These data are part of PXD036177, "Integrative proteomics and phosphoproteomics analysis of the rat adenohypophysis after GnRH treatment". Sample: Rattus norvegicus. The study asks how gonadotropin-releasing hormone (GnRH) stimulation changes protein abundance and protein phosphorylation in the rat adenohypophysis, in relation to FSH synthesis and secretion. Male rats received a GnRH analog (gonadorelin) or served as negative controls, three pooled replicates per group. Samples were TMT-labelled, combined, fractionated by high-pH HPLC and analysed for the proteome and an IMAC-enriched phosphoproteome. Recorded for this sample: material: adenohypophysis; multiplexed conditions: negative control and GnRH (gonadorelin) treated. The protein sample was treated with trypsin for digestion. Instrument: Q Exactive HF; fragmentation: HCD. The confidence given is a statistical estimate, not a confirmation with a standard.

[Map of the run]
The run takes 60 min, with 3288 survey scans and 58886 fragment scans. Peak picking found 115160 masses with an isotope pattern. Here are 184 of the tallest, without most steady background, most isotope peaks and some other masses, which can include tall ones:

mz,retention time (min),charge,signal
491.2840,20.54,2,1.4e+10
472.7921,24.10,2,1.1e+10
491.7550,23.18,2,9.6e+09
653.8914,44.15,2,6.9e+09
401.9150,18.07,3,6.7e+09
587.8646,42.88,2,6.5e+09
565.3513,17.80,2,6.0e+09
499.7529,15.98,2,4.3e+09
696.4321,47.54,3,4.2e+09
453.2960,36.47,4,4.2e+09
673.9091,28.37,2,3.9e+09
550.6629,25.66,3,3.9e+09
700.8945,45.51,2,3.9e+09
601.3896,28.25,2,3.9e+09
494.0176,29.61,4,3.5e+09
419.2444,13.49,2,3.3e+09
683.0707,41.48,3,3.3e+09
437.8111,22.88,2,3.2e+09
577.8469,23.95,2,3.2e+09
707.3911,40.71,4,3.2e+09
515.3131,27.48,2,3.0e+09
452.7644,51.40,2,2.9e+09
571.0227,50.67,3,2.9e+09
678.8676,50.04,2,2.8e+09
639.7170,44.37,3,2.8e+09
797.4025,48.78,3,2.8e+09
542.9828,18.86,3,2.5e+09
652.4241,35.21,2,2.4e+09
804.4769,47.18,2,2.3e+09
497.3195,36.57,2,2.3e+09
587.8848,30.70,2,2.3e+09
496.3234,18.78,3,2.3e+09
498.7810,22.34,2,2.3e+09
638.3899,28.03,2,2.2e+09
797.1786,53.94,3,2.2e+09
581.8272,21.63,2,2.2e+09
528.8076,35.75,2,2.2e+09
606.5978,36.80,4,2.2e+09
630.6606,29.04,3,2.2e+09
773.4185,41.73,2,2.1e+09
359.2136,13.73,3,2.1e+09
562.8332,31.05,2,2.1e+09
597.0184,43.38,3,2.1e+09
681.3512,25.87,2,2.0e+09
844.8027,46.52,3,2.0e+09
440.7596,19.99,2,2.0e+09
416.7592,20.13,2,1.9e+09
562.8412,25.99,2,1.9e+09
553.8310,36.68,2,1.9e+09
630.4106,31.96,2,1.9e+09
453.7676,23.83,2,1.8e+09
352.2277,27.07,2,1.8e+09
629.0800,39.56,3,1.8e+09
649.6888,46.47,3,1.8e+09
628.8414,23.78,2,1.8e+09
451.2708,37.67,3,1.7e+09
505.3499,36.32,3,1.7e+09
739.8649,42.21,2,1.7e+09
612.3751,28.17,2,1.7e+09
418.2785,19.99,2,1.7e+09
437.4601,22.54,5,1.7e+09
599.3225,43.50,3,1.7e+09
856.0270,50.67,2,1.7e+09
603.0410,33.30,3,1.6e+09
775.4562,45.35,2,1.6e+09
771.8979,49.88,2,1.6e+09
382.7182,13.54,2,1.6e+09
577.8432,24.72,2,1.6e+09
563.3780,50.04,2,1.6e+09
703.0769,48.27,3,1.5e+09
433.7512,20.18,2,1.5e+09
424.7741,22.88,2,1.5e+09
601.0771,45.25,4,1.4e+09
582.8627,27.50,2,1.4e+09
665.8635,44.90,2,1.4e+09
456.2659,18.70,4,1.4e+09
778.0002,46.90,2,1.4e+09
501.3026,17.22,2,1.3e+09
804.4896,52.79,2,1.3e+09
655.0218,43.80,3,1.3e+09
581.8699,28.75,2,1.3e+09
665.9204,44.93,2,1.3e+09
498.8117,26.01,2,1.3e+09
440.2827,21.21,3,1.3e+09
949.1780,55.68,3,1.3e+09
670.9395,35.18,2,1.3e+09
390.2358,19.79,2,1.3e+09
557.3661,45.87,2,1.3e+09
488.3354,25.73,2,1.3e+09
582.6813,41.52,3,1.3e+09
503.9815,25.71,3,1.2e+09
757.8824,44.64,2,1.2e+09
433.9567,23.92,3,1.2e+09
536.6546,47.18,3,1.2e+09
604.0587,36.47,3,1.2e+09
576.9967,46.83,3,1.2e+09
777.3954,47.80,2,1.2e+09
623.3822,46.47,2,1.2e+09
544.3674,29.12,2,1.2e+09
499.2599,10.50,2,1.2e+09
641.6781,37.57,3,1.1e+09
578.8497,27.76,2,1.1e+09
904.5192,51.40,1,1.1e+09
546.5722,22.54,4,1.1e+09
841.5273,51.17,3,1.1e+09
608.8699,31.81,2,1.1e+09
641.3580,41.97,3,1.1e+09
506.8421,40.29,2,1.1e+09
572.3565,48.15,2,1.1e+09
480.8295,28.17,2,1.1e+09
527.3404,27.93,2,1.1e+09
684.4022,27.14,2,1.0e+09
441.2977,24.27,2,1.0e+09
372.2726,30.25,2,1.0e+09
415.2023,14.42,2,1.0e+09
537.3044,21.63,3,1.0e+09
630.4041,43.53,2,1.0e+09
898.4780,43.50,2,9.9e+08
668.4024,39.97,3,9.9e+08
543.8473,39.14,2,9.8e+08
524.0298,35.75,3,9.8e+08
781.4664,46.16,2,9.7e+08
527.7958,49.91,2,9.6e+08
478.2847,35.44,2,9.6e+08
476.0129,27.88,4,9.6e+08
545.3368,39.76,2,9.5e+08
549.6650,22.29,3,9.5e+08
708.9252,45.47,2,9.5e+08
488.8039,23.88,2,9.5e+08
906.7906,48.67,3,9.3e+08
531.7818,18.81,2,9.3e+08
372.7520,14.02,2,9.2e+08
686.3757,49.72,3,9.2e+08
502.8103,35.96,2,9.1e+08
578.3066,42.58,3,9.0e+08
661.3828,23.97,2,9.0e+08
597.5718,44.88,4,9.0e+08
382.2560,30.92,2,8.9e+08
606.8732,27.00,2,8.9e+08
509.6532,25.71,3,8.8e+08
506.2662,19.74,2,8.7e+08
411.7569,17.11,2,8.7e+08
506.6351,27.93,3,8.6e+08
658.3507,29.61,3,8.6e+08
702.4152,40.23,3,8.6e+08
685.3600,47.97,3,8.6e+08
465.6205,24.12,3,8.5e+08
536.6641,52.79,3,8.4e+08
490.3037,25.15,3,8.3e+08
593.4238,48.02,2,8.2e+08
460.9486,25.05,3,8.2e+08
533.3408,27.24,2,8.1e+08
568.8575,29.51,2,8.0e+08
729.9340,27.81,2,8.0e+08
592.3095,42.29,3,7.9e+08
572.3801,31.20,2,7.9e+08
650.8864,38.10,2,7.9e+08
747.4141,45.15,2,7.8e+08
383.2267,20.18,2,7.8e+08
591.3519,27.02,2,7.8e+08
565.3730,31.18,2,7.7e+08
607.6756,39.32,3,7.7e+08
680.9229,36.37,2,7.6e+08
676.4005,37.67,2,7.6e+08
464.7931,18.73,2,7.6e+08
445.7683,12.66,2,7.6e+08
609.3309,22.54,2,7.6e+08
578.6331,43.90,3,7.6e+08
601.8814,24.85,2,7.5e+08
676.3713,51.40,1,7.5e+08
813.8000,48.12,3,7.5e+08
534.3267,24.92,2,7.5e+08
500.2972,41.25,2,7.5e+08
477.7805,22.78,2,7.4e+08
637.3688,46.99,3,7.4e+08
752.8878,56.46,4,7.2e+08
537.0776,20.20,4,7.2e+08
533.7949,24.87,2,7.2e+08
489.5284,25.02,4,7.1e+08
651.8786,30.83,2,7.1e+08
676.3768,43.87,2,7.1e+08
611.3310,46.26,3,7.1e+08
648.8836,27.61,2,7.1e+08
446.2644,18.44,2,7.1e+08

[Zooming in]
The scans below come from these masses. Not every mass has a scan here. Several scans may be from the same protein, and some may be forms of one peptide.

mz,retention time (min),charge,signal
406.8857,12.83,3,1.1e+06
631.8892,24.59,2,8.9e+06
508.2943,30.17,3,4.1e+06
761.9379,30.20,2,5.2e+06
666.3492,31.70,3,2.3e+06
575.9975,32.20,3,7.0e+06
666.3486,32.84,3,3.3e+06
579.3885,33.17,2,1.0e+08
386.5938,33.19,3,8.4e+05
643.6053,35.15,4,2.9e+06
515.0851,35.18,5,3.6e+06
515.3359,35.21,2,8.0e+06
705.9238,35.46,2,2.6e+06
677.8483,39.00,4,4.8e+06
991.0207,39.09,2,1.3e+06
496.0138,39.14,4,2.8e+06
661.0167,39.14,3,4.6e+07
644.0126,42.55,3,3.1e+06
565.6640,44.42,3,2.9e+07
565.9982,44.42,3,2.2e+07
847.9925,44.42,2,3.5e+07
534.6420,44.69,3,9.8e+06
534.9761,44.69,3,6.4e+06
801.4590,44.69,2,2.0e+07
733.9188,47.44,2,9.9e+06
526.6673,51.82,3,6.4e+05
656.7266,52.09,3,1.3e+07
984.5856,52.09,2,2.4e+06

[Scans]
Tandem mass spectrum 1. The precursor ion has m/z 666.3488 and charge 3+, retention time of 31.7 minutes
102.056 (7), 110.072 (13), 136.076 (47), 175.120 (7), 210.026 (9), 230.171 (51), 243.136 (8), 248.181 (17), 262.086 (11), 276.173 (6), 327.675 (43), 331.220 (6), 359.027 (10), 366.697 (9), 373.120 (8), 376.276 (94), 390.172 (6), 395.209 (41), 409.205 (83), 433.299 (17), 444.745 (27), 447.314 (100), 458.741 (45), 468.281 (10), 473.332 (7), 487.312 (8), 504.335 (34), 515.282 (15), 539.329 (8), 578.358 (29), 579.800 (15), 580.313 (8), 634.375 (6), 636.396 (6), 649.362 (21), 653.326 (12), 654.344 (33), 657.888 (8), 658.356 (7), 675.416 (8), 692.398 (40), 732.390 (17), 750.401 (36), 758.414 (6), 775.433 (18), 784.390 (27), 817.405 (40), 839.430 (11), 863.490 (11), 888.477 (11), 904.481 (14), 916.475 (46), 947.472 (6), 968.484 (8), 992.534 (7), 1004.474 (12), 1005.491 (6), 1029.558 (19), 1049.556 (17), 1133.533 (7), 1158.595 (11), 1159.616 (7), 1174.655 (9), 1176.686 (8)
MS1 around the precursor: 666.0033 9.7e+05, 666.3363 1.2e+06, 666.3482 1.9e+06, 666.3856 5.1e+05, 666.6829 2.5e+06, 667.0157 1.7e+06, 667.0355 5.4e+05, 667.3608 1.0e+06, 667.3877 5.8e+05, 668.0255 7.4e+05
Peak identities: immonium E = 102.056 | immonium H = 110.072 | immonium Y = 136.076 | whole tag = 230.171 | int(LE) = 243.136 | int(M[Oxidation]N) = 262.086 | b4^2 = 327.675 | b1 = 331.220 | y1 = 376.276 | int(LEM[Oxidation]) = 390.172 | b5^2 = 409.205 | y2 = 447.314 | b6^2 = 458.741 | b2 = 468.281 | b7^2 = 515.282 | y3 = 578.358 | b8^2 = 579.800 | b9^2 = 653.326 | b4 = 654.344 | y4 = 692.398 | y5-64 = 775.433 | b5 = 817.405 | y5 = 839.430 | a6 = 888.477 | y6-64 = 904.481 | b6 = 916.475 | y6 = 968.484 | b7 = 1029.558 | b8 = 1158.595
Top hit: [TMT6plex]-THADYVLEM[Oxidation]NMAK[TMT6plex] [almost certain, 99%]
From: Thimet oligopeptidase (Thop1, P24155)

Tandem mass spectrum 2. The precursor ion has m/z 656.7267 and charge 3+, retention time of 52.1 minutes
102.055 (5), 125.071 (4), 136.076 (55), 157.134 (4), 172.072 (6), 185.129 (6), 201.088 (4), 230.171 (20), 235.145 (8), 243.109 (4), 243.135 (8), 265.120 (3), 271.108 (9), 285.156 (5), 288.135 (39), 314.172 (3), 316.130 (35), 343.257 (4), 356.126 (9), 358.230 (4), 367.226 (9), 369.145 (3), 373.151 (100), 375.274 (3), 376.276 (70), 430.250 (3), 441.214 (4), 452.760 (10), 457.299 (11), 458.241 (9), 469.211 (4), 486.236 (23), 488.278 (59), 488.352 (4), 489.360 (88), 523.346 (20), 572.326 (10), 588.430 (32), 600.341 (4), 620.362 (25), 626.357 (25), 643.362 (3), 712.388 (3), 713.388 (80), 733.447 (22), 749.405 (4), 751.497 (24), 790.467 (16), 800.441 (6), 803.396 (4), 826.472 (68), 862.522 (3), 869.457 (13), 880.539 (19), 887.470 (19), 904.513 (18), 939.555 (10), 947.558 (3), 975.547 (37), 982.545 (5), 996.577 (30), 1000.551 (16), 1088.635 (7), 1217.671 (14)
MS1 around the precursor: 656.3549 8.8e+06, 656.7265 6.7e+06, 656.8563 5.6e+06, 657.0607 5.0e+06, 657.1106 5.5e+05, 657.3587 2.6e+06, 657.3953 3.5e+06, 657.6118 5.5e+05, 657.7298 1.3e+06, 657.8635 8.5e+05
Peak identities: immonium E = 102.055 | immonium Y = 136.076 | whole tag = 230.171 | int(GNA) = 243.109 | int(IGN) = 285.156 | int(ALE) = 314.172 | b1 = 358.230 | y1 = 376.276 | b2 = 457.299 | y2 = 489.360 | y3 = 588.430 | b3 = 620.362 | b4 = 733.447 | y4 = 751.497 | b5 = 790.467 | y5-18 = 862.522 | y5 = 880.539 | b6 = 904.513 | a7 = 947.558 | b7 = 975.547 | b8 = 1088.635 | b9 = 1217.671
Top hit: [TMT6plex]-QVYIGNALEYVLK[TMT6plex] [almost certain, 99%]
From: Collagen alpha-3(VI) chain (Col6a3, A0A8I6AHL9)

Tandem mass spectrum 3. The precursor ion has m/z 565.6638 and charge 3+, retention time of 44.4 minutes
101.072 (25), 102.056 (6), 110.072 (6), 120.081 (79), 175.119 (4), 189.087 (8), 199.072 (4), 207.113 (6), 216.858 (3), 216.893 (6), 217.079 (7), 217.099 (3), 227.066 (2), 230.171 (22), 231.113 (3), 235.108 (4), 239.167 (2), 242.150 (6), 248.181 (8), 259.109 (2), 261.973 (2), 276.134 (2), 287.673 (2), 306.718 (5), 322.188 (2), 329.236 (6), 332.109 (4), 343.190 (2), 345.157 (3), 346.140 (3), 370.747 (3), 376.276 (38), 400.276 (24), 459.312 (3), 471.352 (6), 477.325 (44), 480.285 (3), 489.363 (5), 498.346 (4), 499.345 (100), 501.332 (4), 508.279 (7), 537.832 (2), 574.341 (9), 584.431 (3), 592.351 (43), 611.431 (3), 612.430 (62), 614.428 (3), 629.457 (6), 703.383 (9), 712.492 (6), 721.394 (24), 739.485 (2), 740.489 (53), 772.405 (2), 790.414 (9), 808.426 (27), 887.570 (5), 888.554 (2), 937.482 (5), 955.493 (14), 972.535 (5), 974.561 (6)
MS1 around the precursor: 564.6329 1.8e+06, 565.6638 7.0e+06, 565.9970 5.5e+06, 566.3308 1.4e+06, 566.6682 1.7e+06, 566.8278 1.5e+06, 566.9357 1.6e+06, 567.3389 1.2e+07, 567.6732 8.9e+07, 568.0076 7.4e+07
Peak identities: immonium Q = 101.072 | immonium E = 102.056 | immonium F = 120.081 | int(FS-28) = 207.113 | int(FS-18) = 217.099 | whole tag = 230.171 | int(FS) = 235.108 | y2^2 = 239.167 | int(IQ) = 242.150 | int(QF) = 276.134 | y3-18^2 = 287.673 | b1 = 329.236 | int(SED) = 332.109 | y1 = 376.276 | b2 = 400.276 | y2-18 = 459.312 | a3 = 471.352 | y2 = 477.325 | b3 = 499.345 | y3-18 = 574.341 | a4 = 584.431 | y3 = 592.351 | b4 = 612.430 | y4-18 = 703.383 | a5 = 712.492 | y4 = 721.394 | b5 = 740.489 | y5-18 = 790.414 | y5 = 808.426 | y6-18 = 937.482 | y6 = 955.493
Top hit: [TMT6plex]-VAVIQFSEDTK[TMT6plex] [almost certain, 99%]
From: Collagen alpha-3(VI) chain (Col6a3, A0A8I6AHL9)

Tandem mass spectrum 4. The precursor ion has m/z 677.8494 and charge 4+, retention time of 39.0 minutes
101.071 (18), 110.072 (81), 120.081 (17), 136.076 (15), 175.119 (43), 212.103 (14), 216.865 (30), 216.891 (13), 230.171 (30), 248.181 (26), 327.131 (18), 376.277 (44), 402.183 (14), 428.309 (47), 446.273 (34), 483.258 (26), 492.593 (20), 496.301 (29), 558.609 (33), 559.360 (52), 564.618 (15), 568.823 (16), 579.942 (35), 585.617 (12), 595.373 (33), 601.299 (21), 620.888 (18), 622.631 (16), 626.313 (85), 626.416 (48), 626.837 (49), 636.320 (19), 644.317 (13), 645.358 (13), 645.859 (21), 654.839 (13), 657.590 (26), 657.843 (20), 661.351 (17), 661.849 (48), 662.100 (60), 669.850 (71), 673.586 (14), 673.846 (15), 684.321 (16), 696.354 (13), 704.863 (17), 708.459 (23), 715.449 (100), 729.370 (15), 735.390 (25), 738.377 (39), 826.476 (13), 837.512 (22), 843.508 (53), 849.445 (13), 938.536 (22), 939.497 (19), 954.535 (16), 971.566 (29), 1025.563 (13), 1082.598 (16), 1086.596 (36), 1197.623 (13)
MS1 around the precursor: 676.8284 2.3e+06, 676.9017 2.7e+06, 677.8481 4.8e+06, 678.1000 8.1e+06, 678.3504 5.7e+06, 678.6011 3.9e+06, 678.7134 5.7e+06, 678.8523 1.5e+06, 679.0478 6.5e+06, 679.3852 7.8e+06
Peak identities: immonium Q = 101.071 | immonium H = 110.072 | immonium F = 120.081 | immonium Y = 136.076 | y1 = 175.119 | whole tag = 230.171 | y4 = 446.273 | b10^3 = 492.593 | y5 = 559.360 | b7^2 = 568.823 | b12^3 = 579.942 | b13^3 = 622.631 | prec-64^4 = 661.849 | prec-64^4 isotope = 662.100 | b9^2 = 669.850 | prec-17^4 = 673.586 | b15^3 = 684.321 | y7 = 715.449 | y13^2 = 729.370 | b10^2 = 738.377 | y8-17 = 826.476 | y8 = 843.508 | y9-17 = 954.535 | y9 = 971.566 | y10 = 1086.596
Top hit: [TMT6plex]-TRPEFYLN[Deamidated]SHM[Oxidation]DQQGVISAIR [highly likely, 95%]
From: Collagen alpha-3(VI) chain (Col6a3, A0A8I6AHL9)

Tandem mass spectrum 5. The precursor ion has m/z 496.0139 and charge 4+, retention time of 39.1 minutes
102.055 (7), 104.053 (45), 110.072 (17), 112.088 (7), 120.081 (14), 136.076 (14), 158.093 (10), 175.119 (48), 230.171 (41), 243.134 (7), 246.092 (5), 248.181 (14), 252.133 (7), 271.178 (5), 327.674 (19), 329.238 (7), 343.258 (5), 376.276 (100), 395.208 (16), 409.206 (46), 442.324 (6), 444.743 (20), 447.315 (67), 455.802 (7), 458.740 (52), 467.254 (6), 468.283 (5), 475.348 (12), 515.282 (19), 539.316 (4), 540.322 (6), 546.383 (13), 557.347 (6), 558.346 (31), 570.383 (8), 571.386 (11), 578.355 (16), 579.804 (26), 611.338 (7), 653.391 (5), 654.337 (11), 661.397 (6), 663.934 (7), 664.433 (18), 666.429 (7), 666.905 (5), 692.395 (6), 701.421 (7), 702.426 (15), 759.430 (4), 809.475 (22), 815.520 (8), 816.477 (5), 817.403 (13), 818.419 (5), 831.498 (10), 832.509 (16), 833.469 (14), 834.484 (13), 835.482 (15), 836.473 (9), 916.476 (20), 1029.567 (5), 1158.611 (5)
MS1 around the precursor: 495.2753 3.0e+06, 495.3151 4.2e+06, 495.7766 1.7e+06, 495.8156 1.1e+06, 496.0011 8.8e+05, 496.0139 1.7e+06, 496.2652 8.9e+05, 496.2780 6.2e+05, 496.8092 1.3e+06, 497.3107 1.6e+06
Relative to scan 1, this peptide measures about 16.00 Da lighter. The peaks in common include that scan's b7, b7^2, b8, b8^2, y1, y2, y3 and y4.
Peak identities: immonium E = 102.055 | immonium M = 104.053 | immonium H = 110.072 | immonium Y = 136.076 | whole tag = 230.171 | int(LE) = 243.134 | int(MN) = 246.092 | b4^2 = 327.674 | y1 = 376.276 | b5^2 = 409.206 | y2 = 447.315 | b6^2 = 458.740 | b2 = 468.283 | b7^2 = 515.282 | b3 = 539.316 | y3 = 578.355 | b8^2 = 579.804 | b4 = 654.337 | y4 = 692.395 | b5 = 817.403 | b6 = 916.476 | b7 = 1029.567 | b8 = 1158.611
Top hit: [TMT6plex]-THADYVLEMNMAK[TMT6plex] [almost certain, 99%]
From: Thimet oligopeptidase (Thop1, P24155)

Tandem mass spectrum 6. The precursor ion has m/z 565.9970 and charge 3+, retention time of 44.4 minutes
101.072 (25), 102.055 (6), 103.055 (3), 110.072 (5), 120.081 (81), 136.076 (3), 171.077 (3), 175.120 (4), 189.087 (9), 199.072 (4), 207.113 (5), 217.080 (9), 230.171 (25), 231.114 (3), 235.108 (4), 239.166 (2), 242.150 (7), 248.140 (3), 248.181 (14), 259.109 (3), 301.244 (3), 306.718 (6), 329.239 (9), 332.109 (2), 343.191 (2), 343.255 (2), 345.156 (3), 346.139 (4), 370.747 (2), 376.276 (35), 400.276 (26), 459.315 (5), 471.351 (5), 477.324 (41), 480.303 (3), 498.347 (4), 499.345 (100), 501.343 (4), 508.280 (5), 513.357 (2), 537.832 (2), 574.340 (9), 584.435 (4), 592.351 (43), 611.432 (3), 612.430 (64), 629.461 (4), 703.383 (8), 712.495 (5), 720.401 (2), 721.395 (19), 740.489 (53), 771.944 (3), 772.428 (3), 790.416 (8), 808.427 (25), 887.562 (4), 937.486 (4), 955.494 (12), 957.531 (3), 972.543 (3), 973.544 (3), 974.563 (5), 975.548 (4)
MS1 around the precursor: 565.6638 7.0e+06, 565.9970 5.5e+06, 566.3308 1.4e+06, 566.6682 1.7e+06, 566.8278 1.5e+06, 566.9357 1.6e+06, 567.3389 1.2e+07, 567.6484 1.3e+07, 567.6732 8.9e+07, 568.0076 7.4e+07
Peak identities: immonium Q = 101.072 | immonium E = 102.055 | immonium F = 120.081 | int(FS-28) = 207.113 | whole tag = 230.171 | int(FS) = 235.108 | y2^2 = 239.166 | int(IQ) = 242.150 | a1 = 301.244 | b1 = 329.239 | int(SED) = 332.109 | y1 = 376.276 | b2 = 400.276 | y2-18 = 459.315 | a3 = 471.351 | y2 = 477.324 | b3 = 499.345 | y3-18 = 574.340 | a4 = 584.435 | y3 = 592.351 | b4 = 612.430 | y4-18 = 703.383 | a5 = 712.495 | y4 = 721.395 | b5 = 740.489 | y5-18 = 790.416 | y5 = 808.427 | b6 = 887.562 | y6-18 = 937.486 | y6 = 955.494
Top hit: [TMT6plex]-VAVIQFSEDTK[TMT6plex] selected as M+1 [almost certain, 99%]
From: Collagen alpha-3(VI) chain (Col6a3, A0A8I6AHL9)

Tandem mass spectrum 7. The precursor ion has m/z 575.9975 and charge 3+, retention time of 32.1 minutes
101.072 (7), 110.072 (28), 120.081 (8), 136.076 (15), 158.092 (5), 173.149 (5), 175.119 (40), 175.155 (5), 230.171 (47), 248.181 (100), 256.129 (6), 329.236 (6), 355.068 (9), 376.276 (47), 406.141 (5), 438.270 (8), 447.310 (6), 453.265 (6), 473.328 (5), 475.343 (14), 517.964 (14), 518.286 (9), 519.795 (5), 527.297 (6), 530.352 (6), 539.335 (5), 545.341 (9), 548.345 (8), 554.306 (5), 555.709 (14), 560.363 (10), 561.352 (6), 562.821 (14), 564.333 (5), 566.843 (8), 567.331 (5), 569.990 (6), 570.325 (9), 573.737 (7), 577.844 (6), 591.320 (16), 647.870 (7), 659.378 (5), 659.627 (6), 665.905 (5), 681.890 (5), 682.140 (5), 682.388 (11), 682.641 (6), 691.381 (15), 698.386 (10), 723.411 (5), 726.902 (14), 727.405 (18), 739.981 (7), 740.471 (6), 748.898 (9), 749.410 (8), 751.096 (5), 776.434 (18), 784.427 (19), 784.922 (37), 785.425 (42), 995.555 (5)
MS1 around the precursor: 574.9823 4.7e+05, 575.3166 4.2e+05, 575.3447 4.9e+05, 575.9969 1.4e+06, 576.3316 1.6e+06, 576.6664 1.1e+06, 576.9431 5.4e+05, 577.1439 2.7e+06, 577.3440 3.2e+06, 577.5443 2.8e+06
Peak identities: immonium F = 120.081 | y1-17 = 158.092 | y1 = 175.119 | whole tag = 230.171 | b4^2 = 453.265 | b5-17^2 = 518.286 | y5 = 545.341 | prec-18^3 = 569.990 | prec-17^3 = 570.325 | b6^2 = 591.320 | b7^2 = 647.870 | b8^2 = 691.381 | y10^2 = 698.386 | b9^2 = 726.902 | b9^2 isotope = 727.405 | b10^2 = 776.434
Top hit: [TMT6plex]-TC[Carbamidomethyl]GK[TMT6plex]FEISAVR [almost certain, 99%]
From: Phosphoglucomutase 2 (Pgm2, F7FLB2)

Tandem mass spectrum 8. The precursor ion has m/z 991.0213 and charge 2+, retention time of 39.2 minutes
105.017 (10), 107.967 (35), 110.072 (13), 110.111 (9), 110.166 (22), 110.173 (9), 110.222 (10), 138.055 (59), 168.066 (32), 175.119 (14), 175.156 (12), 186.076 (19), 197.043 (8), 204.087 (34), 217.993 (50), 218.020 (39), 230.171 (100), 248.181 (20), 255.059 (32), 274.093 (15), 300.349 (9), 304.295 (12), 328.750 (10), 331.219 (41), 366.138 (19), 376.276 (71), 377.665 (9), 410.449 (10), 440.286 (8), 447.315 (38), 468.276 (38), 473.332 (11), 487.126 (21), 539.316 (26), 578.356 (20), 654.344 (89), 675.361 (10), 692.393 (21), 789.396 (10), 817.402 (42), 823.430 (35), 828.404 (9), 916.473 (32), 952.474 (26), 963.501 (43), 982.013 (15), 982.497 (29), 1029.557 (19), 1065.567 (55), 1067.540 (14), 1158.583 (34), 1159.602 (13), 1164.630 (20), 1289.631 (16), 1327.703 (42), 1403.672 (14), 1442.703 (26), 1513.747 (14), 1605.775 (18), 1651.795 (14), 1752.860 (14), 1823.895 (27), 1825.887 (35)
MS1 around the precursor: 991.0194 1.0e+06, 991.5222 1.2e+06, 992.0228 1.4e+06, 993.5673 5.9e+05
The same neutral mass as scan 5, in a different charge state and at about the same time. Recurring here: that scan's b4, b5, b6, b7, y1, y2, y3 and y4.
Peak identities: immonium H = 110.072 | whole tag = 230.171 | b1 = 331.219 | y1 = 376.276 | a2 = 440.286 | y2 = 447.315 | b2 = 468.276 | b3 = 539.316 | y3 = 578.356 | b4 = 654.344 | y4-17 = 675.361 | y4 = 692.393 | b5 = 817.402 | y5 = 823.430 | b6 = 916.473 | y6 = 952.474 | prec-18^2 = 982.013 | prec-17^2 = 982.497 | b7 = 1029.557 | y7 = 1065.567 | b8 = 1158.583 | y8 = 1164.630 | b9 = 1289.631 | y9 = 1327.703 | b10 = 1403.672 | y10 = 1442.703 | y11 = 1513.747 | b12 = 1605.775
Top hit: [TMT6plex]-THADYVLEMNMAK[TMT6plex] [almost certain, 99%]
From: Thimet oligopeptidase (Thop1, P24155)

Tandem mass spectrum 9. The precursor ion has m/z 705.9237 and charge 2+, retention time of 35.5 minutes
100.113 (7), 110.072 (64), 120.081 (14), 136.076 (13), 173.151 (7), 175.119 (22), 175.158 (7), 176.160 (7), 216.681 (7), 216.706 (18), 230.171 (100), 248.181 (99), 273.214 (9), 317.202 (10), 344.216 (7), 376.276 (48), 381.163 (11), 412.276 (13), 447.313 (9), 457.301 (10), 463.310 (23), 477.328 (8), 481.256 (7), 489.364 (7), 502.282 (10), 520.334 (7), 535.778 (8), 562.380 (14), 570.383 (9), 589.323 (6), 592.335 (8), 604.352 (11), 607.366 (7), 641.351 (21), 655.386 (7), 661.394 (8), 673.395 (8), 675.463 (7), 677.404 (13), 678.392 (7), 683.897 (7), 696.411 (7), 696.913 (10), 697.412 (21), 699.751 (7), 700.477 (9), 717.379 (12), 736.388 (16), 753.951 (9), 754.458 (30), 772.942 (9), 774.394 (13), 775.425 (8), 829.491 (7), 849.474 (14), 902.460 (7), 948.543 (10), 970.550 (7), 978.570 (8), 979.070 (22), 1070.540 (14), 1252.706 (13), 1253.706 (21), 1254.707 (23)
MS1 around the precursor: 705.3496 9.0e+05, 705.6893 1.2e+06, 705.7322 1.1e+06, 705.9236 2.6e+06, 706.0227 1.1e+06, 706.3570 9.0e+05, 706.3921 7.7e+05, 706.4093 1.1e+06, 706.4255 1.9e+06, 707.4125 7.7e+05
Peak identities: immonium F = 120.081 | whole tag = 230.171 | b1 = 317.202 | y1 = 376.276 | y2 = 463.310 | b3 = 502.282 | y3 = 562.380 | b4 = 589.323 | y4 = 675.463 | prec-18^2 = 696.913 | prec-17^2 = 697.412 | b5 = 736.388 | b6 = 849.474 | b7 = 948.543
Top hit: [TMT6plex]-SANSFIVSK[TMT6plex] [almost certain, 99%]
From: Cysteine-rich secretory protein LCCL domain containing 1 (Crispld1, A0ABK0LM27)

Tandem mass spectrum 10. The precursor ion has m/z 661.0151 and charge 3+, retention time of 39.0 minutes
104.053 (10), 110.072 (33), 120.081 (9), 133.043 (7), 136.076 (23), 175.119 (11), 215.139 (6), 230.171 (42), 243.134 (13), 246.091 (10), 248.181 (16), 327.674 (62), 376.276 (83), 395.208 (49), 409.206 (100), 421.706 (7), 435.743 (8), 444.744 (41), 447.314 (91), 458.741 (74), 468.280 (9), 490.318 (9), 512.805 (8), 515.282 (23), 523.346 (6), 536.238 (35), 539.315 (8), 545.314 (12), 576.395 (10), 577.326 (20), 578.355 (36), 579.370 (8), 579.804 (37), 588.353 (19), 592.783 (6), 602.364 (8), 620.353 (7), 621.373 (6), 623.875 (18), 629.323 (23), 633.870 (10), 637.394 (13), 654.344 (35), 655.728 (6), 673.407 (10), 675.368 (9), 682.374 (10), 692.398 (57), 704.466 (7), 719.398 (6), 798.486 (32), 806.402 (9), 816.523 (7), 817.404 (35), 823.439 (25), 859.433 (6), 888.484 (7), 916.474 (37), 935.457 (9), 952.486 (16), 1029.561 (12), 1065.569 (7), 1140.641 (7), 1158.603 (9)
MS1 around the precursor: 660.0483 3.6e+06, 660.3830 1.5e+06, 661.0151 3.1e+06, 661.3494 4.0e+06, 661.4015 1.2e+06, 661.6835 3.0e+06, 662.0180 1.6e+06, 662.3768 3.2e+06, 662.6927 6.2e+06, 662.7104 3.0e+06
Same neutral mass as scan 5, at another charge and at about the same time. Shared peaks include scan 5's b7, b7^2, b8, b8^2, y1, y2, y3 and y4.
Peak identities: immonium M = 104.053 | immonium H = 110.072 | immonium Y = 136.076 | int(LE-28) = 215.139 | whole tag = 230.171 | int(LE) = 243.134 | int(MN) = 246.091 | b4^2 = 327.674 | y1 = 376.276 | b5^2 = 409.206 | y2 = 447.314 | b6^2 = 458.741 | b2 = 468.280 | b7^2 = 515.282 | b3 = 539.315 | y3 = 578.355 | b8^2 = 579.804 | b4 = 654.344 | y4-17 = 675.368 | y4 = 692.398 | b5 = 817.404 | y5 = 823.439 | a6 = 888.484 | b6 = 916.474 | y6-17 = 935.457 | y6 = 952.486 | b7 = 1029.561 | y7 = 1065.569 | b8 = 1158.603
Top hit: [TMT6plex]-THADYVLEMNMAK[TMT6plex] [almost certain, 99%]
From: Thimet oligopeptidase (Thop1, P24155)

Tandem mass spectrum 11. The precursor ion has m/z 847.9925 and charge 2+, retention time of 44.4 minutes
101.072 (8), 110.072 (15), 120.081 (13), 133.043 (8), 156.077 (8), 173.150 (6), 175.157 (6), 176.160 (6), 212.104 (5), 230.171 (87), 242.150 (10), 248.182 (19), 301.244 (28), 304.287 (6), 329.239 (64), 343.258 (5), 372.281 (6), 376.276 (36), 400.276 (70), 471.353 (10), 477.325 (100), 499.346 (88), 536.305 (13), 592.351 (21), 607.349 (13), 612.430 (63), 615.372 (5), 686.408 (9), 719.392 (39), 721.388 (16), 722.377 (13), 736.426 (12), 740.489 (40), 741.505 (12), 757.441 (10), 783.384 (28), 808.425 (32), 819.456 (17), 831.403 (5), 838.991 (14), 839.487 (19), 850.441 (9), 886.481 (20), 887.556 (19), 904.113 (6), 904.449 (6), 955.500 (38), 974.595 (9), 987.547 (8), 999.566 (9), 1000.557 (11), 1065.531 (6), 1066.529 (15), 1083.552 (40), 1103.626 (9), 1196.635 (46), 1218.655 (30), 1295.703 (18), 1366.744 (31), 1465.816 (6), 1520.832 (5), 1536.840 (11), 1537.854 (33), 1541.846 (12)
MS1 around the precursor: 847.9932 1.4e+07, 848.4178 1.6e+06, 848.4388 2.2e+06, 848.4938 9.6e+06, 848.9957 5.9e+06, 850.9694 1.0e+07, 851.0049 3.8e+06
The same neutral mass as scan 3, in a different charge state and at about the same time. Recurring here: scan 3's b4, b5, y1, y2, y3, y4, y5 and y6.
Peak identities: immonium Q = 101.072 | immonium F = 120.081 | whole tag = 230.171 | int(IQ) = 242.150 | a1 = 301.244 | b1 = 329.239 | a2 = 372.281 | y1 = 376.276 | b2 = 400.276 | a3 = 471.353 | y2 = 477.325 | b3 = 499.346 | y3 = 592.351 | b4 = 612.430 | y4 = 721.388 | b5 = 740.489 | y5 = 808.425 | prec-18^2 = 838.991 | prec-18^2 isotope = 839.487 | b6 = 887.556 | y6 = 955.500 | b7 = 974.595 | y7-17 = 1066.529 | y7 = 1083.552 | b8 = 1103.626 | y8 = 1196.635 | b9 = 1218.655 | y9 = 1295.703 | y10 = 1366.744
Top hit: [TMT6plex]-VAVIQFSEDTK[TMT6plex] [almost certain, 99%]
From: Collagen alpha-3(VI) chain (Col6a3, A0A8I6AHL9)

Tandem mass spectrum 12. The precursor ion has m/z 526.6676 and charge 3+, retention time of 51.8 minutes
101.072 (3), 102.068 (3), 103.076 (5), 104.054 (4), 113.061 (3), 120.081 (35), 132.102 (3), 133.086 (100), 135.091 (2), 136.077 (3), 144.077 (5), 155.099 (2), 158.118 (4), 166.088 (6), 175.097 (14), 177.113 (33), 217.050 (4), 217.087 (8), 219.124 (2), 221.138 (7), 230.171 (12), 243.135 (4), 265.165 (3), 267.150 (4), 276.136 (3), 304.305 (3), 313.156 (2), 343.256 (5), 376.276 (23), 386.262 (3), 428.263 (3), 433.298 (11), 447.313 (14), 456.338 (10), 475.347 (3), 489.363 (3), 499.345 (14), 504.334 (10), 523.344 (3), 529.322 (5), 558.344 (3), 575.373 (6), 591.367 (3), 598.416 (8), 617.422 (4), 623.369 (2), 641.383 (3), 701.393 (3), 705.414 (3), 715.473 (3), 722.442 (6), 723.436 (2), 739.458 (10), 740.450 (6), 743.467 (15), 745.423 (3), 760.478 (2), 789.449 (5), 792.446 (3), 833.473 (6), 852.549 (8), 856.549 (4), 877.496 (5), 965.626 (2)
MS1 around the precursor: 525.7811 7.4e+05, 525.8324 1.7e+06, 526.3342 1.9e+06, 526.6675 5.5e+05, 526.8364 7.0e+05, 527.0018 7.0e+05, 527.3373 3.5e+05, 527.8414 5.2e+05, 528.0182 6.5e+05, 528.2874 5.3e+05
Peak identities: immonium Q = 101.072 | immonium F = 120.081 | whole tag = 230.171 | y1 = 376.276 | b2 = 386.262 | y2 = 447.313 | b3 = 499.345 | y3-17 = 558.344 | y3 = 575.373 | y4-17 = 705.414 | a5 = 715.473 | y4 = 722.442 | b5 = 743.467 | b6 = 856.549
Top hit: [TMT6plex]-GVIPFIFQAK[TMT6plex] [almost certain, 99%]
From: Collagen alpha-3(VI) chain (Col6a3, A0A8I6AHL9)

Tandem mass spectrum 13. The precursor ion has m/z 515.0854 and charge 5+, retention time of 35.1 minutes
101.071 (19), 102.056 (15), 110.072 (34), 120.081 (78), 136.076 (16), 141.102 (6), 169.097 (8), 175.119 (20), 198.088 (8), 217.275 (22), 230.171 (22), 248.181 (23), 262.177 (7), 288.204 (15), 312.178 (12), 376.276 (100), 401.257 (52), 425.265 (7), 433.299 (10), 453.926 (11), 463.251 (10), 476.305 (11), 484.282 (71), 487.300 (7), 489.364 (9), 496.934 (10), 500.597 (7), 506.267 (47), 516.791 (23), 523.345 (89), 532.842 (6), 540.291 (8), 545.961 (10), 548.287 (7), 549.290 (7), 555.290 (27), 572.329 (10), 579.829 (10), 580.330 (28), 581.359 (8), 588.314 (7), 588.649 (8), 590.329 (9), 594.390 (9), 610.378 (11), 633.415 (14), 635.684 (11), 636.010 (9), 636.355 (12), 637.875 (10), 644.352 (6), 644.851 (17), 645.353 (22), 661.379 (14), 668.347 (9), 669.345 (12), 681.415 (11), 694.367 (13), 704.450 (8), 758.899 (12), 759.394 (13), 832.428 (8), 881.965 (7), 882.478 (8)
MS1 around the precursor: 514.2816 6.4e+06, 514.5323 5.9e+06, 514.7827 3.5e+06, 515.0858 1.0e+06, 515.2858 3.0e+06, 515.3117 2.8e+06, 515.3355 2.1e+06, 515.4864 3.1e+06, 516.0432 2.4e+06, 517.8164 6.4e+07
Peak identities: immonium Q = 101.071 | immonium E = 102.056 | immonium H = 110.072 | immonium F = 120.081 | whole tag = 230.171 | y2^2 = 262.177 | y1 = 376.276 | b11^3 = 463.251 | b2 = 476.305 | b12^3 = 506.267 | y2 = 523.345 | b13^3 = 555.290 | b14^3 = 588.314 | b14^3 isotope = 588.649 | y3 = 594.390 | y4 = 681.415 | b11^2 = 694.367 | b12^2 = 758.899 | y12-17^2 = 759.394 | b13^2 = 832.428 | b14^2 = 881.965
Top hit: [TMT6plex]-FVHTSVHGVGHEFVQSAFK[TMT6plex] [almost certain, 99%]
From: Phosphoglucomutase 2 (Pgm2, F7FLB2)

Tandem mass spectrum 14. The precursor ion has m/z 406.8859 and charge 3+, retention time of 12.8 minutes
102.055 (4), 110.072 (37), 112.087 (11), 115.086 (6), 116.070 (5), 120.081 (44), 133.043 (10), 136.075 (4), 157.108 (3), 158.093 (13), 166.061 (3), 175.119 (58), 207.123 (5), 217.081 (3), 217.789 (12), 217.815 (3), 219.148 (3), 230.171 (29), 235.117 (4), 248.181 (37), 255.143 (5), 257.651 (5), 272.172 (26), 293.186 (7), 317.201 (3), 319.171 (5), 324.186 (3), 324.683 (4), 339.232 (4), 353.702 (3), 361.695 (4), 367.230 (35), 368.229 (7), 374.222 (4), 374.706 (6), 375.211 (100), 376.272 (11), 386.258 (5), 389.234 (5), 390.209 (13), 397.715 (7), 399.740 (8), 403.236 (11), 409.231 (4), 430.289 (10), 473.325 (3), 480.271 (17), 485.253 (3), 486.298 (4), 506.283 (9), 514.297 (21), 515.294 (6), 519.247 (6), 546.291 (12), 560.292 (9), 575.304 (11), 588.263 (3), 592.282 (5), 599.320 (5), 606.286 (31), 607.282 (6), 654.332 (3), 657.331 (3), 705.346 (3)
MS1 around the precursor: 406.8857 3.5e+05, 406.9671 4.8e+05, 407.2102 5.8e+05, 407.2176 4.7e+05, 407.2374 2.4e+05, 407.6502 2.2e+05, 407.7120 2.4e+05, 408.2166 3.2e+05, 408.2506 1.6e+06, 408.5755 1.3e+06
Peak identities: immonium E = 102.055 | immonium H = 110.072 | immonium R-17 = 112.087 | immonium F = 120.081 | y1-18 = 157.108 | y1-17 = 158.093 | y1 = 175.119 | whole tag = 230.171 | b2^2 = 257.651 | y3 = 319.171 | a1 = 339.232 | b1 = 367.230 | y4 = 390.209 | a2 = 486.298 | b2 = 514.297 | y5 = 519.247 | y6-18 = 588.263 | y6 = 606.286 | y7 = 705.346
Top hit: [TMT6plex]-HFVSEAGSR [almost certain, 99%]
From: Collagen alpha-3(VI) chain (Col6a3, A0A8I6AHL9)

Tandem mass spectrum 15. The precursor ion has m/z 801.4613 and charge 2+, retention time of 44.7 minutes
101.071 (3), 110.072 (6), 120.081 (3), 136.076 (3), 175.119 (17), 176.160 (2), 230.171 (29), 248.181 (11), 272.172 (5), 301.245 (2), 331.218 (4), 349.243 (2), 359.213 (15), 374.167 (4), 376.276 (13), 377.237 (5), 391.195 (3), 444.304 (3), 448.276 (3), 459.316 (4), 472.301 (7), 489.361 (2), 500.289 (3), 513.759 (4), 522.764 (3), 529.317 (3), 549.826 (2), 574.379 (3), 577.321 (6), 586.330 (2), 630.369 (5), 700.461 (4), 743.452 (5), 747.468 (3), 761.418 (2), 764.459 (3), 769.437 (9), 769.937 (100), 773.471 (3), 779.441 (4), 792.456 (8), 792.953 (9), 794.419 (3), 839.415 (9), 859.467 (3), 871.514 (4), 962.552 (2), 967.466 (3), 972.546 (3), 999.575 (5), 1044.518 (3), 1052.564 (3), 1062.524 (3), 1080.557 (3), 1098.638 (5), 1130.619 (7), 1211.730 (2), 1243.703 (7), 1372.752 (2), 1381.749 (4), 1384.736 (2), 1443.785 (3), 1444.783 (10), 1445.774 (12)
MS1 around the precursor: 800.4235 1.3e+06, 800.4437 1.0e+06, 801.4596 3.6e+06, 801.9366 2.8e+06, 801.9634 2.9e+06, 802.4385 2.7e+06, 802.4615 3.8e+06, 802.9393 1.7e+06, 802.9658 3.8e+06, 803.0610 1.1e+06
Peak identities: immonium Q = 101.071 | y1 = 175.119 | whole tag = 230.171 | a1 = 331.218 | b1 = 359.213 | y3-17 = 374.167 | y3 = 391.195 | a2 = 444.304 | b2 = 472.301 | b3 = 529.317 | y5-17 = 586.330 | b4 = 630.369 | b5 = 743.452 | prec-18^2 = 792.456 | prec-17^2 = 792.953 | y7 = 859.467 | b6 = 871.514 | y8 = 972.546 | b7 = 999.575 | b8 = 1098.638 | y10 = 1130.619 | b9 = 1211.730 | y11 = 1243.703
Top hit: [TMT6plex]-ELGTIQQVISER [almost certain, 99%]
From: Collagen alpha-3(VI) chain (Col6a3, A0A8I6AHL9)
Probably co-isolated: [TMT6plex]-FAEFDQIM[Oxidation]K[TMT6plex], charge 2, m/z 801.94; its peaks: y1 = 376.276 | b2 = 448.276 | b3 = 577.321 | y4 = 764.459 | b5 = 839.415 | b7 = 1080.557

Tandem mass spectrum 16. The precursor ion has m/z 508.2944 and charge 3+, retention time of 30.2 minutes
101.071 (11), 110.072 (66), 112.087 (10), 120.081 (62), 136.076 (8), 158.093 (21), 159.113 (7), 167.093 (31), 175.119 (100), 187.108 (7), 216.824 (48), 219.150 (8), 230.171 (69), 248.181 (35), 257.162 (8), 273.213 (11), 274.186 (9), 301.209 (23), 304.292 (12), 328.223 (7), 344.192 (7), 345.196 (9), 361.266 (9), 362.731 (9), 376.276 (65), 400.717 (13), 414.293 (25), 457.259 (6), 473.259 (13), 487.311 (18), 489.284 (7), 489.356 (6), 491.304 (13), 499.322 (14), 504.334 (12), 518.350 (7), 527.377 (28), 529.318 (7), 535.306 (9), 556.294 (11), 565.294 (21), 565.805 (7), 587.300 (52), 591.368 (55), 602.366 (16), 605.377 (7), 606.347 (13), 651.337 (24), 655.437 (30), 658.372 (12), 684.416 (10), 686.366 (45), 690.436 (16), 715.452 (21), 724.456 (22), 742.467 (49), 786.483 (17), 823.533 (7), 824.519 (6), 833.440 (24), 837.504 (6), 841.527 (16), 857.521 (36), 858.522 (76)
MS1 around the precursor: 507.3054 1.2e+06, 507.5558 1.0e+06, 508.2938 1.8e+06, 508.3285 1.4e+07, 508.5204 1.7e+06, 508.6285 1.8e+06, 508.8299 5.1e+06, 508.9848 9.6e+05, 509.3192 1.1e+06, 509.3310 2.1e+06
Peak identities: immonium Q = 101.071 | immonium F = 120.081 | whole tag = 230.171 | b1 = 345.196 | y1 = 376.276 | b2 = 473.259 | y2-17 = 487.311 | y2 = 504.334 | b3 = 587.300 | y3 = 591.368 | a4 = 658.372 | b4 = 686.366 | y4 = 690.436 | b5 = 833.440 | y5 = 837.504
Top hit: [TMT6plex]-DQNVFVSQK[TMT6plex] [almost certain, 99%]
From: Collagen alpha-3(VI) chain (Col6a3, A0A8I6AHL9)

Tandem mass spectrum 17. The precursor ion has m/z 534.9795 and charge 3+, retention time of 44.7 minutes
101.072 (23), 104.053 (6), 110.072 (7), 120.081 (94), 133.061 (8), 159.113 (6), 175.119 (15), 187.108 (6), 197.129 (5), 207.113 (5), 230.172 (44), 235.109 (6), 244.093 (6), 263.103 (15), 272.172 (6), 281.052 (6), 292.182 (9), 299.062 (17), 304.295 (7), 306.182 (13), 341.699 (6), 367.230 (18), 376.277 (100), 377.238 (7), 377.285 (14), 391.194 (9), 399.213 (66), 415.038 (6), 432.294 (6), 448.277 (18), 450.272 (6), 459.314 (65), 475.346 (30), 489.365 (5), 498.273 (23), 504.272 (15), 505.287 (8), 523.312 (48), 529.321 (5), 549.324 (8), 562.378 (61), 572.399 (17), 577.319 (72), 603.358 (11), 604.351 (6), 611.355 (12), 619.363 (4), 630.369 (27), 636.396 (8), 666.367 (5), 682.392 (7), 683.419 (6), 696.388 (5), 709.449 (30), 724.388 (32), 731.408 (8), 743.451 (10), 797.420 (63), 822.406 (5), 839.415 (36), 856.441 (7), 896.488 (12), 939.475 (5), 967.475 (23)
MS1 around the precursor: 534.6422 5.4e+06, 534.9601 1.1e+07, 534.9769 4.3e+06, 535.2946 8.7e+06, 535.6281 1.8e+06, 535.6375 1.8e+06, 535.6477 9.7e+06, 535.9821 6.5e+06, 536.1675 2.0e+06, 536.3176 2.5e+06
Peak identities: immonium Q = 101.072 | y1 = 175.119 | whole tag = 230.172 | y3 = 391.194 | b3 = 529.321 | b4 = 630.369 | y6 = 731.408 | b5 = 743.451
Top hit: [TMT6plex]-ELGTIQQVISER selected as M+1 [about even, 60%]
From: Collagen alpha-3(VI) chain (Col6a3, A0A8I6AHL9), if the peptide is right

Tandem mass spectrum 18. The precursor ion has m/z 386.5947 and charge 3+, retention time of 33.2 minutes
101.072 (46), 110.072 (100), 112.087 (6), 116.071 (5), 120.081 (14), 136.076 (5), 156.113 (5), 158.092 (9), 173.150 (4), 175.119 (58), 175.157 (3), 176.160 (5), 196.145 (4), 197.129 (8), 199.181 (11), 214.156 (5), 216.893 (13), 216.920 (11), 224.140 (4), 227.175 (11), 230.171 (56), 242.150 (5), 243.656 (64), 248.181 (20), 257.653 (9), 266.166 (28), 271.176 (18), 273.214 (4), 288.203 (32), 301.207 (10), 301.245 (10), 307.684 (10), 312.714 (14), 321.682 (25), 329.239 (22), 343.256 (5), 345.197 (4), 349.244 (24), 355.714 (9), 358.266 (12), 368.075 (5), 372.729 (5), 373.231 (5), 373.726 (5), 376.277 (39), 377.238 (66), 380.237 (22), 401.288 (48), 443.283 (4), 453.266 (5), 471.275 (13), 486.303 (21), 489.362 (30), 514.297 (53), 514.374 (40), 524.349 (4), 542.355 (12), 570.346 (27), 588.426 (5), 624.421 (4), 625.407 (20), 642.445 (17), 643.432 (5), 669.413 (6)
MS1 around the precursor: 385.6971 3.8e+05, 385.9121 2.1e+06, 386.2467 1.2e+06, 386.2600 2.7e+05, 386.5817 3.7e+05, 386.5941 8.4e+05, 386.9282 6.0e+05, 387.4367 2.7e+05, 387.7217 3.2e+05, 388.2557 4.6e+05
Peak identities: whole tag = 230.171 | y1-18 = 358.266 | y1 = 376.277 | a3 = 443.283 | b3-18 = 453.266 | b3 = 471.275 | y2 = 489.362 | b4 = 570.346 | y3 = 588.426 | b5 = 669.413
Top hit: [TMT6plex]-GPSVVLK[TMT6plex] [highly likely, 90%]
From: Collagen alpha-3(VI) chain (Col6a3, A0A8I6AHL9)

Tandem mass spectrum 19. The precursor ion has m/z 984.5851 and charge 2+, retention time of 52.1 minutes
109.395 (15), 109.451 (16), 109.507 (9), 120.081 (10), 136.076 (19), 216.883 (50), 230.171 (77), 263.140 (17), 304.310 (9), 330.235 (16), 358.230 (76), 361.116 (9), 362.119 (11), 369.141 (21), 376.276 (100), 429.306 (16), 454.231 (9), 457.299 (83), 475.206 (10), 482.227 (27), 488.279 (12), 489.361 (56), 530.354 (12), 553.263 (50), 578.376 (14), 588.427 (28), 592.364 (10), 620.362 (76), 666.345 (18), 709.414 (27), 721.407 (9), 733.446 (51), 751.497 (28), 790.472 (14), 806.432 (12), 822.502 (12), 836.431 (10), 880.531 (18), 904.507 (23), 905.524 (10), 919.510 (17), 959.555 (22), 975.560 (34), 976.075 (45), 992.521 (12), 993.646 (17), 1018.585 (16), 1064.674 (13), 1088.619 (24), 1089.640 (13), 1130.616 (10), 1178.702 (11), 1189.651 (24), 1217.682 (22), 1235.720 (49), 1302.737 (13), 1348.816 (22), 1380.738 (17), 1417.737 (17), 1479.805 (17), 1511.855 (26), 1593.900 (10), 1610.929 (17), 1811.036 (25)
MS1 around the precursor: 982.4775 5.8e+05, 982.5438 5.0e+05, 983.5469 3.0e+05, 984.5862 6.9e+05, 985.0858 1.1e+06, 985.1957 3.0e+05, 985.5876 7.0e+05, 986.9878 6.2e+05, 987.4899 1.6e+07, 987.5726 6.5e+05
Same neutral mass as scan 2, in a different charge state and at about the same time. Shared peaks include scan 2's b7, b8, b9, y1, y2, y3, y4 and y5.
Peak identities: immonium Y = 136.076 | whole tag = 230.171 | int(VY) = 263.140 | a1 = 330.235 | b1 = 358.230 | y1 = 376.276 | a2 = 429.306 | b2 = 457.299 | y2 = 489.361 | y3 = 588.427 | a3 = 592.364 | b3 = 620.362 | b4 = 733.446 | y4 = 751.497 | b5 = 790.472 | y5 = 880.531 | b6 = 904.507 | b7 = 975.560 | prec-17^2 = 976.075 | y7 = 1064.674 | b8 = 1088.619 | y8 = 1178.702 | b9 = 1217.682 | y9 = 1235.720 | y10 = 1348.816 | b10 = 1380.738 | b11 = 1479.805 | y11 = 1511.855 | y12-17 = 1593.900 | y12 = 1610.929
Top hit: [TMT6plex]-QVYIGNALEYVLK[TMT6plex] [almost certain, 99%]
From: Collagen alpha-3(VI) chain (Col6a3, A0A8I6AHL9)

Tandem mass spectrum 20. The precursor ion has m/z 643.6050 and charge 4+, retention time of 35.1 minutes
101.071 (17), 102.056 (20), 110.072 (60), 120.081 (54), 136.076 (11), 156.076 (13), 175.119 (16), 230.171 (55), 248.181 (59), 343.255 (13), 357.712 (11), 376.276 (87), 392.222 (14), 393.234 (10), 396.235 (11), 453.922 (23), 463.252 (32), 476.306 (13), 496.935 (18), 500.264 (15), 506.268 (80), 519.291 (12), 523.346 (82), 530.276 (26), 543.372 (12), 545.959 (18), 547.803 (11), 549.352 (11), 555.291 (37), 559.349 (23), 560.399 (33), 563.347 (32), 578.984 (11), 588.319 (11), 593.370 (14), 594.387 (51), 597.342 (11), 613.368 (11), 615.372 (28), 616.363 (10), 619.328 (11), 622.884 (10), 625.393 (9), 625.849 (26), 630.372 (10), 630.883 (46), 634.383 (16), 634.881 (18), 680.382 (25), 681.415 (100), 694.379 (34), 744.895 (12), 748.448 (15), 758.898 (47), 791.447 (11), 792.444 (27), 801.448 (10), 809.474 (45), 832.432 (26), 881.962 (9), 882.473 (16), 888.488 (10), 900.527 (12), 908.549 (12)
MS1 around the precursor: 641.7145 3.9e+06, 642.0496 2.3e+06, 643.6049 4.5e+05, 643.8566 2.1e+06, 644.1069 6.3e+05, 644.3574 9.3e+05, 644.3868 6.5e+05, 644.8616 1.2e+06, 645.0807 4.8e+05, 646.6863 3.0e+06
The same neutral mass as scan 13, at another charge and at about the same time. Recurring here: that scan's b13^2, b13^3, b14^2, b14^3, y1, y2, y3 and y4.
Peak identities: immonium Q = 101.071 | immonium E = 102.056 | immonium H = 110.072 | immonium F = 120.081 | whole tag = 230.171 | b4^2 = 357.712 | y1 = 376.276 | b5-18^2 = 392.222 | y5-18^2 = 396.235 | b11^3 = 463.252 | b2 = 476.306 | b12^3 = 506.268 | b7^2 = 519.291 | y2 = 523.346 | b8^2 = 547.803 | b13^3 = 555.291 | b14^3 = 588.319 | y3 = 594.387 | b9^2 = 597.342 | b3 = 613.368 | b10^2 = 625.849 | y4 = 681.415 | b11^2 = 694.379 | b12^2 = 758.898 | y5-17 = 792.444 | b5 = 801.448 | y5 = 809.474 | b13^2 = 832.432 | b14^2 = 881.962 | y6 = 908.549
Top hit: [TMT6plex]-FVHTSVHGVGHEFVQSAFK[TMT6plex] [almost certain, 99%]
From: Phosphoglucomutase 2 (Pgm2, F7FLB2)

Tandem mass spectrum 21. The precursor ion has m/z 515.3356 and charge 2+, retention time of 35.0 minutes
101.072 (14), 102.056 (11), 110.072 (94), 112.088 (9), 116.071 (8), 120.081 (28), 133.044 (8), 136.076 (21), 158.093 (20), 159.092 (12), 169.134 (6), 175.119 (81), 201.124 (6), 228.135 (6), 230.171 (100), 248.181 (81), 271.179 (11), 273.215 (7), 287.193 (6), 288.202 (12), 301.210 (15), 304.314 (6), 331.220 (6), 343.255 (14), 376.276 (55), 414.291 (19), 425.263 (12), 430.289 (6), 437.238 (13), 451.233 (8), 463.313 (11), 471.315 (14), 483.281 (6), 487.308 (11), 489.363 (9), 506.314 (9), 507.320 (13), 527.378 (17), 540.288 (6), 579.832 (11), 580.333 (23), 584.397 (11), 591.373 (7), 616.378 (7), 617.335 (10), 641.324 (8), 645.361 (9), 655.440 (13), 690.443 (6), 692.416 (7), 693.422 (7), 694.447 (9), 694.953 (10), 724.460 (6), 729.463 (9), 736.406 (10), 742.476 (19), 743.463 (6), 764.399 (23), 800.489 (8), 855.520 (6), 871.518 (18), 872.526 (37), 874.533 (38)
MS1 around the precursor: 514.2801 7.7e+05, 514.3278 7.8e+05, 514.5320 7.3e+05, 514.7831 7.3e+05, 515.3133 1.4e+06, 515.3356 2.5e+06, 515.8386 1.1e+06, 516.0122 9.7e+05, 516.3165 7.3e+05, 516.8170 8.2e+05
Peak identities: immonium Q = 101.072 | immonium R-17 = 112.088 | y1-17 = 158.093 | y1 = 175.119 | whole tag = 230.171 | y2-17 = 271.179 | a1 = 273.215 | y2 = 288.202 | b1 = 301.210 | b2 = 414.291 | b3 = 527.378 | y5 = 616.378 | b4 = 655.440 | b5-18 = 724.460 | y6 = 729.463 | b5 = 742.476
Top hit: [TMT6plex]-ALIQSIR [about even, 40%] / [TMT6plex]-AILQSLR [less likely, 25%] / [TMT6plex]-ALIQSLR [less likely, 15%]
From: Collagen alpha-3(VI) chain (Col6a3, A0A8I6AHL9) (or a close relative)

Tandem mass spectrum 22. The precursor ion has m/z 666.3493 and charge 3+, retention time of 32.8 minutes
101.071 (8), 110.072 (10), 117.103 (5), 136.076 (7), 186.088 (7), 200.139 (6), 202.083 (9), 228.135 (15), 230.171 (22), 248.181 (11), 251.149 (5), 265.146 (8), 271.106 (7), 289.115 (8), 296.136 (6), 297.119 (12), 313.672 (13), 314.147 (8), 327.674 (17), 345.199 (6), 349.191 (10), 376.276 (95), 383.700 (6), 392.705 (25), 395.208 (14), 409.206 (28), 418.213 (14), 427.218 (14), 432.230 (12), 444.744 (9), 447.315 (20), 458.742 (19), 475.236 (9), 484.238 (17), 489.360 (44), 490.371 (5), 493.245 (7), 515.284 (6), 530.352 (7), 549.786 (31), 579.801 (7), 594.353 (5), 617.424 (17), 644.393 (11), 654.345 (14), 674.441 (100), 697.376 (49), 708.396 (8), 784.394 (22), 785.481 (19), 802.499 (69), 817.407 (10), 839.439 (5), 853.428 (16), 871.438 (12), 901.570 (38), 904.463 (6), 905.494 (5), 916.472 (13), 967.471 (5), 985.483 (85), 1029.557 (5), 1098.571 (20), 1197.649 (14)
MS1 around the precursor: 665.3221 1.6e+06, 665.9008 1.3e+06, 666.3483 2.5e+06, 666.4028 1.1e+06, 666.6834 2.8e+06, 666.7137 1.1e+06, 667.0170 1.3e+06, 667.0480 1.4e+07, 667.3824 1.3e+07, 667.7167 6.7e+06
Same precursor as scan 1. A modification may sit on another residue here, which would move the fragments between the two sites. Shared peaks include that scan's b6, b6^2, b7, b7^2, b8^2, y1, y2 and y5.
Peak identities: immonium H = 110.072 | immonium Y = 136.076 | whole tag = 230.171 | b4^2 = 327.674 | y1 = 376.276 | b5^2 = 409.206 | y2 = 447.315 | b6^2 = 458.742 | b7^2 = 515.284 | y3-64 = 530.352 | b8^2 = 579.801 | y3 = 594.353 | y4-64 = 644.393 | b4 = 654.345 | y4 = 708.396 | b5 = 817.407 | y5 = 839.439 | b6 = 916.472 | b7 = 1029.557
Top hit: [TMT6plex]-THADYVLEMNM[Oxidation]AK[TMT6plex] [almost certain, 98%]
From: Thimet oligopeptidase (Thop1, P24155)
Probably co-isolated: [TMT6plex]-DSPPASSNIVQGQIK[TMT6plex], charge 3, m/z 667.05; its peaks: b2 = 432.230 | y2 = 489.360 | y3 = 617.424 | y4 = 674.441 | b5 = 697.376 | y5 = 802.499 | b7 = 871.438 | y6 = 901.570 | b8 = 985.483 | b9 = 1098.571

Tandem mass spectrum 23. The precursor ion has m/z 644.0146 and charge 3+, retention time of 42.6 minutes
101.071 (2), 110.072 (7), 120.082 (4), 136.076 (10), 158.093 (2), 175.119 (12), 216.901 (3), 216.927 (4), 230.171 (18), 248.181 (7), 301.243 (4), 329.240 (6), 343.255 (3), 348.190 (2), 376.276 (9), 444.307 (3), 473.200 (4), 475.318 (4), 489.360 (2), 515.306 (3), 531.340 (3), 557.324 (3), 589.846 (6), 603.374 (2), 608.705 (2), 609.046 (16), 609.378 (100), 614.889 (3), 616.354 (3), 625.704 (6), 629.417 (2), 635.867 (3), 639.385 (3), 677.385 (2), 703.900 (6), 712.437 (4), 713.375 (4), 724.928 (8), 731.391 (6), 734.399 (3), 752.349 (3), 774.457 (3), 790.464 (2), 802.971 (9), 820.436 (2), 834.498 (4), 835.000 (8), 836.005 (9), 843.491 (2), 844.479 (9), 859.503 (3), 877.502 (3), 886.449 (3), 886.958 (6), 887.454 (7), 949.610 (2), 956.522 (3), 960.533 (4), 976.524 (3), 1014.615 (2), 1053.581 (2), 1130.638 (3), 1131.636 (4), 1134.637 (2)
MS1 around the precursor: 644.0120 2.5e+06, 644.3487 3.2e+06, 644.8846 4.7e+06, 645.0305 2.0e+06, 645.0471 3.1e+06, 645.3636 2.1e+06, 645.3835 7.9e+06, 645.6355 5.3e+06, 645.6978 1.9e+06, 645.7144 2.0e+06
Peak identities: immonium F = 120.082 | y1-17 = 158.093 | y1 = 175.119 | whole tag = 230.171 | b6^2 = 589.846 | b7^2 = 639.385 | b8^2 = 703.900 | y6 = 752.349
Top hit: [TMT6plex]-K[TMT6plex]LSEFDVEMSMR [highly likely, 90%]
From: Thimet oligopeptidase (Thop1, P24155)

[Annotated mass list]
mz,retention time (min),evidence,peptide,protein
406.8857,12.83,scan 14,[TMT6plex]-HFVSEAGSR,Col6a3
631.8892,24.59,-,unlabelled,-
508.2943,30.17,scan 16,[TMT6plex]-DQNVFVSQK[TMT6plex],Col6a3
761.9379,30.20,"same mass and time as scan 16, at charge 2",[TMT6plex]-DQNVFVSQK[TMT6plex],Col6a3
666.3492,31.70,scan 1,[TMT6plex]-THADYVLEM[Oxidation]NMAK[TMT6plex],Thop1
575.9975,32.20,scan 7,[TMT6plex]-TC[Carbamidomethyl]GK[TMT6plex]FEISAVR,Pgm2
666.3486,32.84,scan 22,[TMT6plex]-THADYVLEMNM[Oxidation]AK[TMT6plex],Thop1
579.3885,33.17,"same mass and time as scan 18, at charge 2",[TMT6plex]-GPSVVLK[TMT6plex],Col6a3
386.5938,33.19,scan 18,[TMT6plex]-GPSVVLK[TMT6plex],Col6a3
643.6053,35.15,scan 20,[TMT6plex]-FVHTSVHGVGHEFVQSAFK[TMT6plex],Pgm2
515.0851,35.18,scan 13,[TMT6plex]-FVHTSVHGVGHEFVQSAFK[TMT6plex],Pgm2
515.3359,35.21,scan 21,[TMT6plex]-ALIQSIR (I or L uncertain),Col6a3 (or a close relative)
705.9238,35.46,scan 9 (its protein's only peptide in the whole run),[TMT6plex]-SANSFIVSK[TMT6plex],Crispld1 (rests on one peptide)
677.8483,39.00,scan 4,[TMT6plex]-TRPEFYLN[Deamidated]SHM[Oxidation]DQQGVISAIR,Col6a3
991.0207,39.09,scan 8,[TMT6plex]-THADYVLEMNMAK[TMT6plex],Thop1
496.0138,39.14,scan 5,[TMT6plex]-THADYVLEMNMAK[TMT6plex],Thop1
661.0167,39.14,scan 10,[TMT6plex]-THADYVLEMNMAK[TMT6plex],Thop1
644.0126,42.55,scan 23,[TMT6plex]-K[TMT6plex]LSEFDVEMSMR,Thop1
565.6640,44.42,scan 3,[TMT6plex]-VAVIQFSEDTK[TMT6plex],Col6a3
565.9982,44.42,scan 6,[TMT6plex]-VAVIQFSEDTK[TMT6plex] selected as M+1,Col6a3
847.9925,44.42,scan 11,[TMT6plex]-VAVIQFSEDTK[TMT6plex],Col6a3
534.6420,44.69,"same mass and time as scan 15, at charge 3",[TMT6plex]-ELGTIQQVISER,Col6a3
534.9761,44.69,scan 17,[TMT6plex]-ELGTIQQVISER selected as M+1 (uncertain),"Col6a3, if the peptide is right"
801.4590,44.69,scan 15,[TMT6plex]-ELGTIQQVISER,Col6a3
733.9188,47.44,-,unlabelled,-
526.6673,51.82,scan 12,[TMT6plex]-GVIPFIFQAK[TMT6plex],Col6a3
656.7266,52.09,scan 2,[TMT6plex]-QVYIGNALEYVLK[TMT6plex],Col6a3
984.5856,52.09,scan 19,[TMT6plex]-QVYIGNALEYVLK[TMT6plex],Col6a3

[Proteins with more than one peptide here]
- Scans 1, 5, 8, 10, 22 and 23: 2 peptides of Thimet oligopeptidase (Thop1, P24155). These scans cover residues 104-115 and 274-286 of its 687 residues.
- Scans 2, 3, 4, 6, 11, 12, 14, 15, 16, 18, 19 and 21: 9 peptides of Collagen alpha-3(VI) chain (Col6a3, A0A8I6AHL9). These scans cover residues 967-976, 1074-1094, 1148-1154, 1191-1202, 1269-1279, 1307-1319, 1727-1735, 1845-1853 and 2375-2381 of its 3316 residues. 1 of the peptides could also come from a close relative. Scan 17 may belong here too.
- Scans 7, 13 and 20: 2 peptides of Phosphoglucomutase 2 (Pgm2, F7FLB2). These scans cover residues 281-299 and 540-550 of its 643 residues.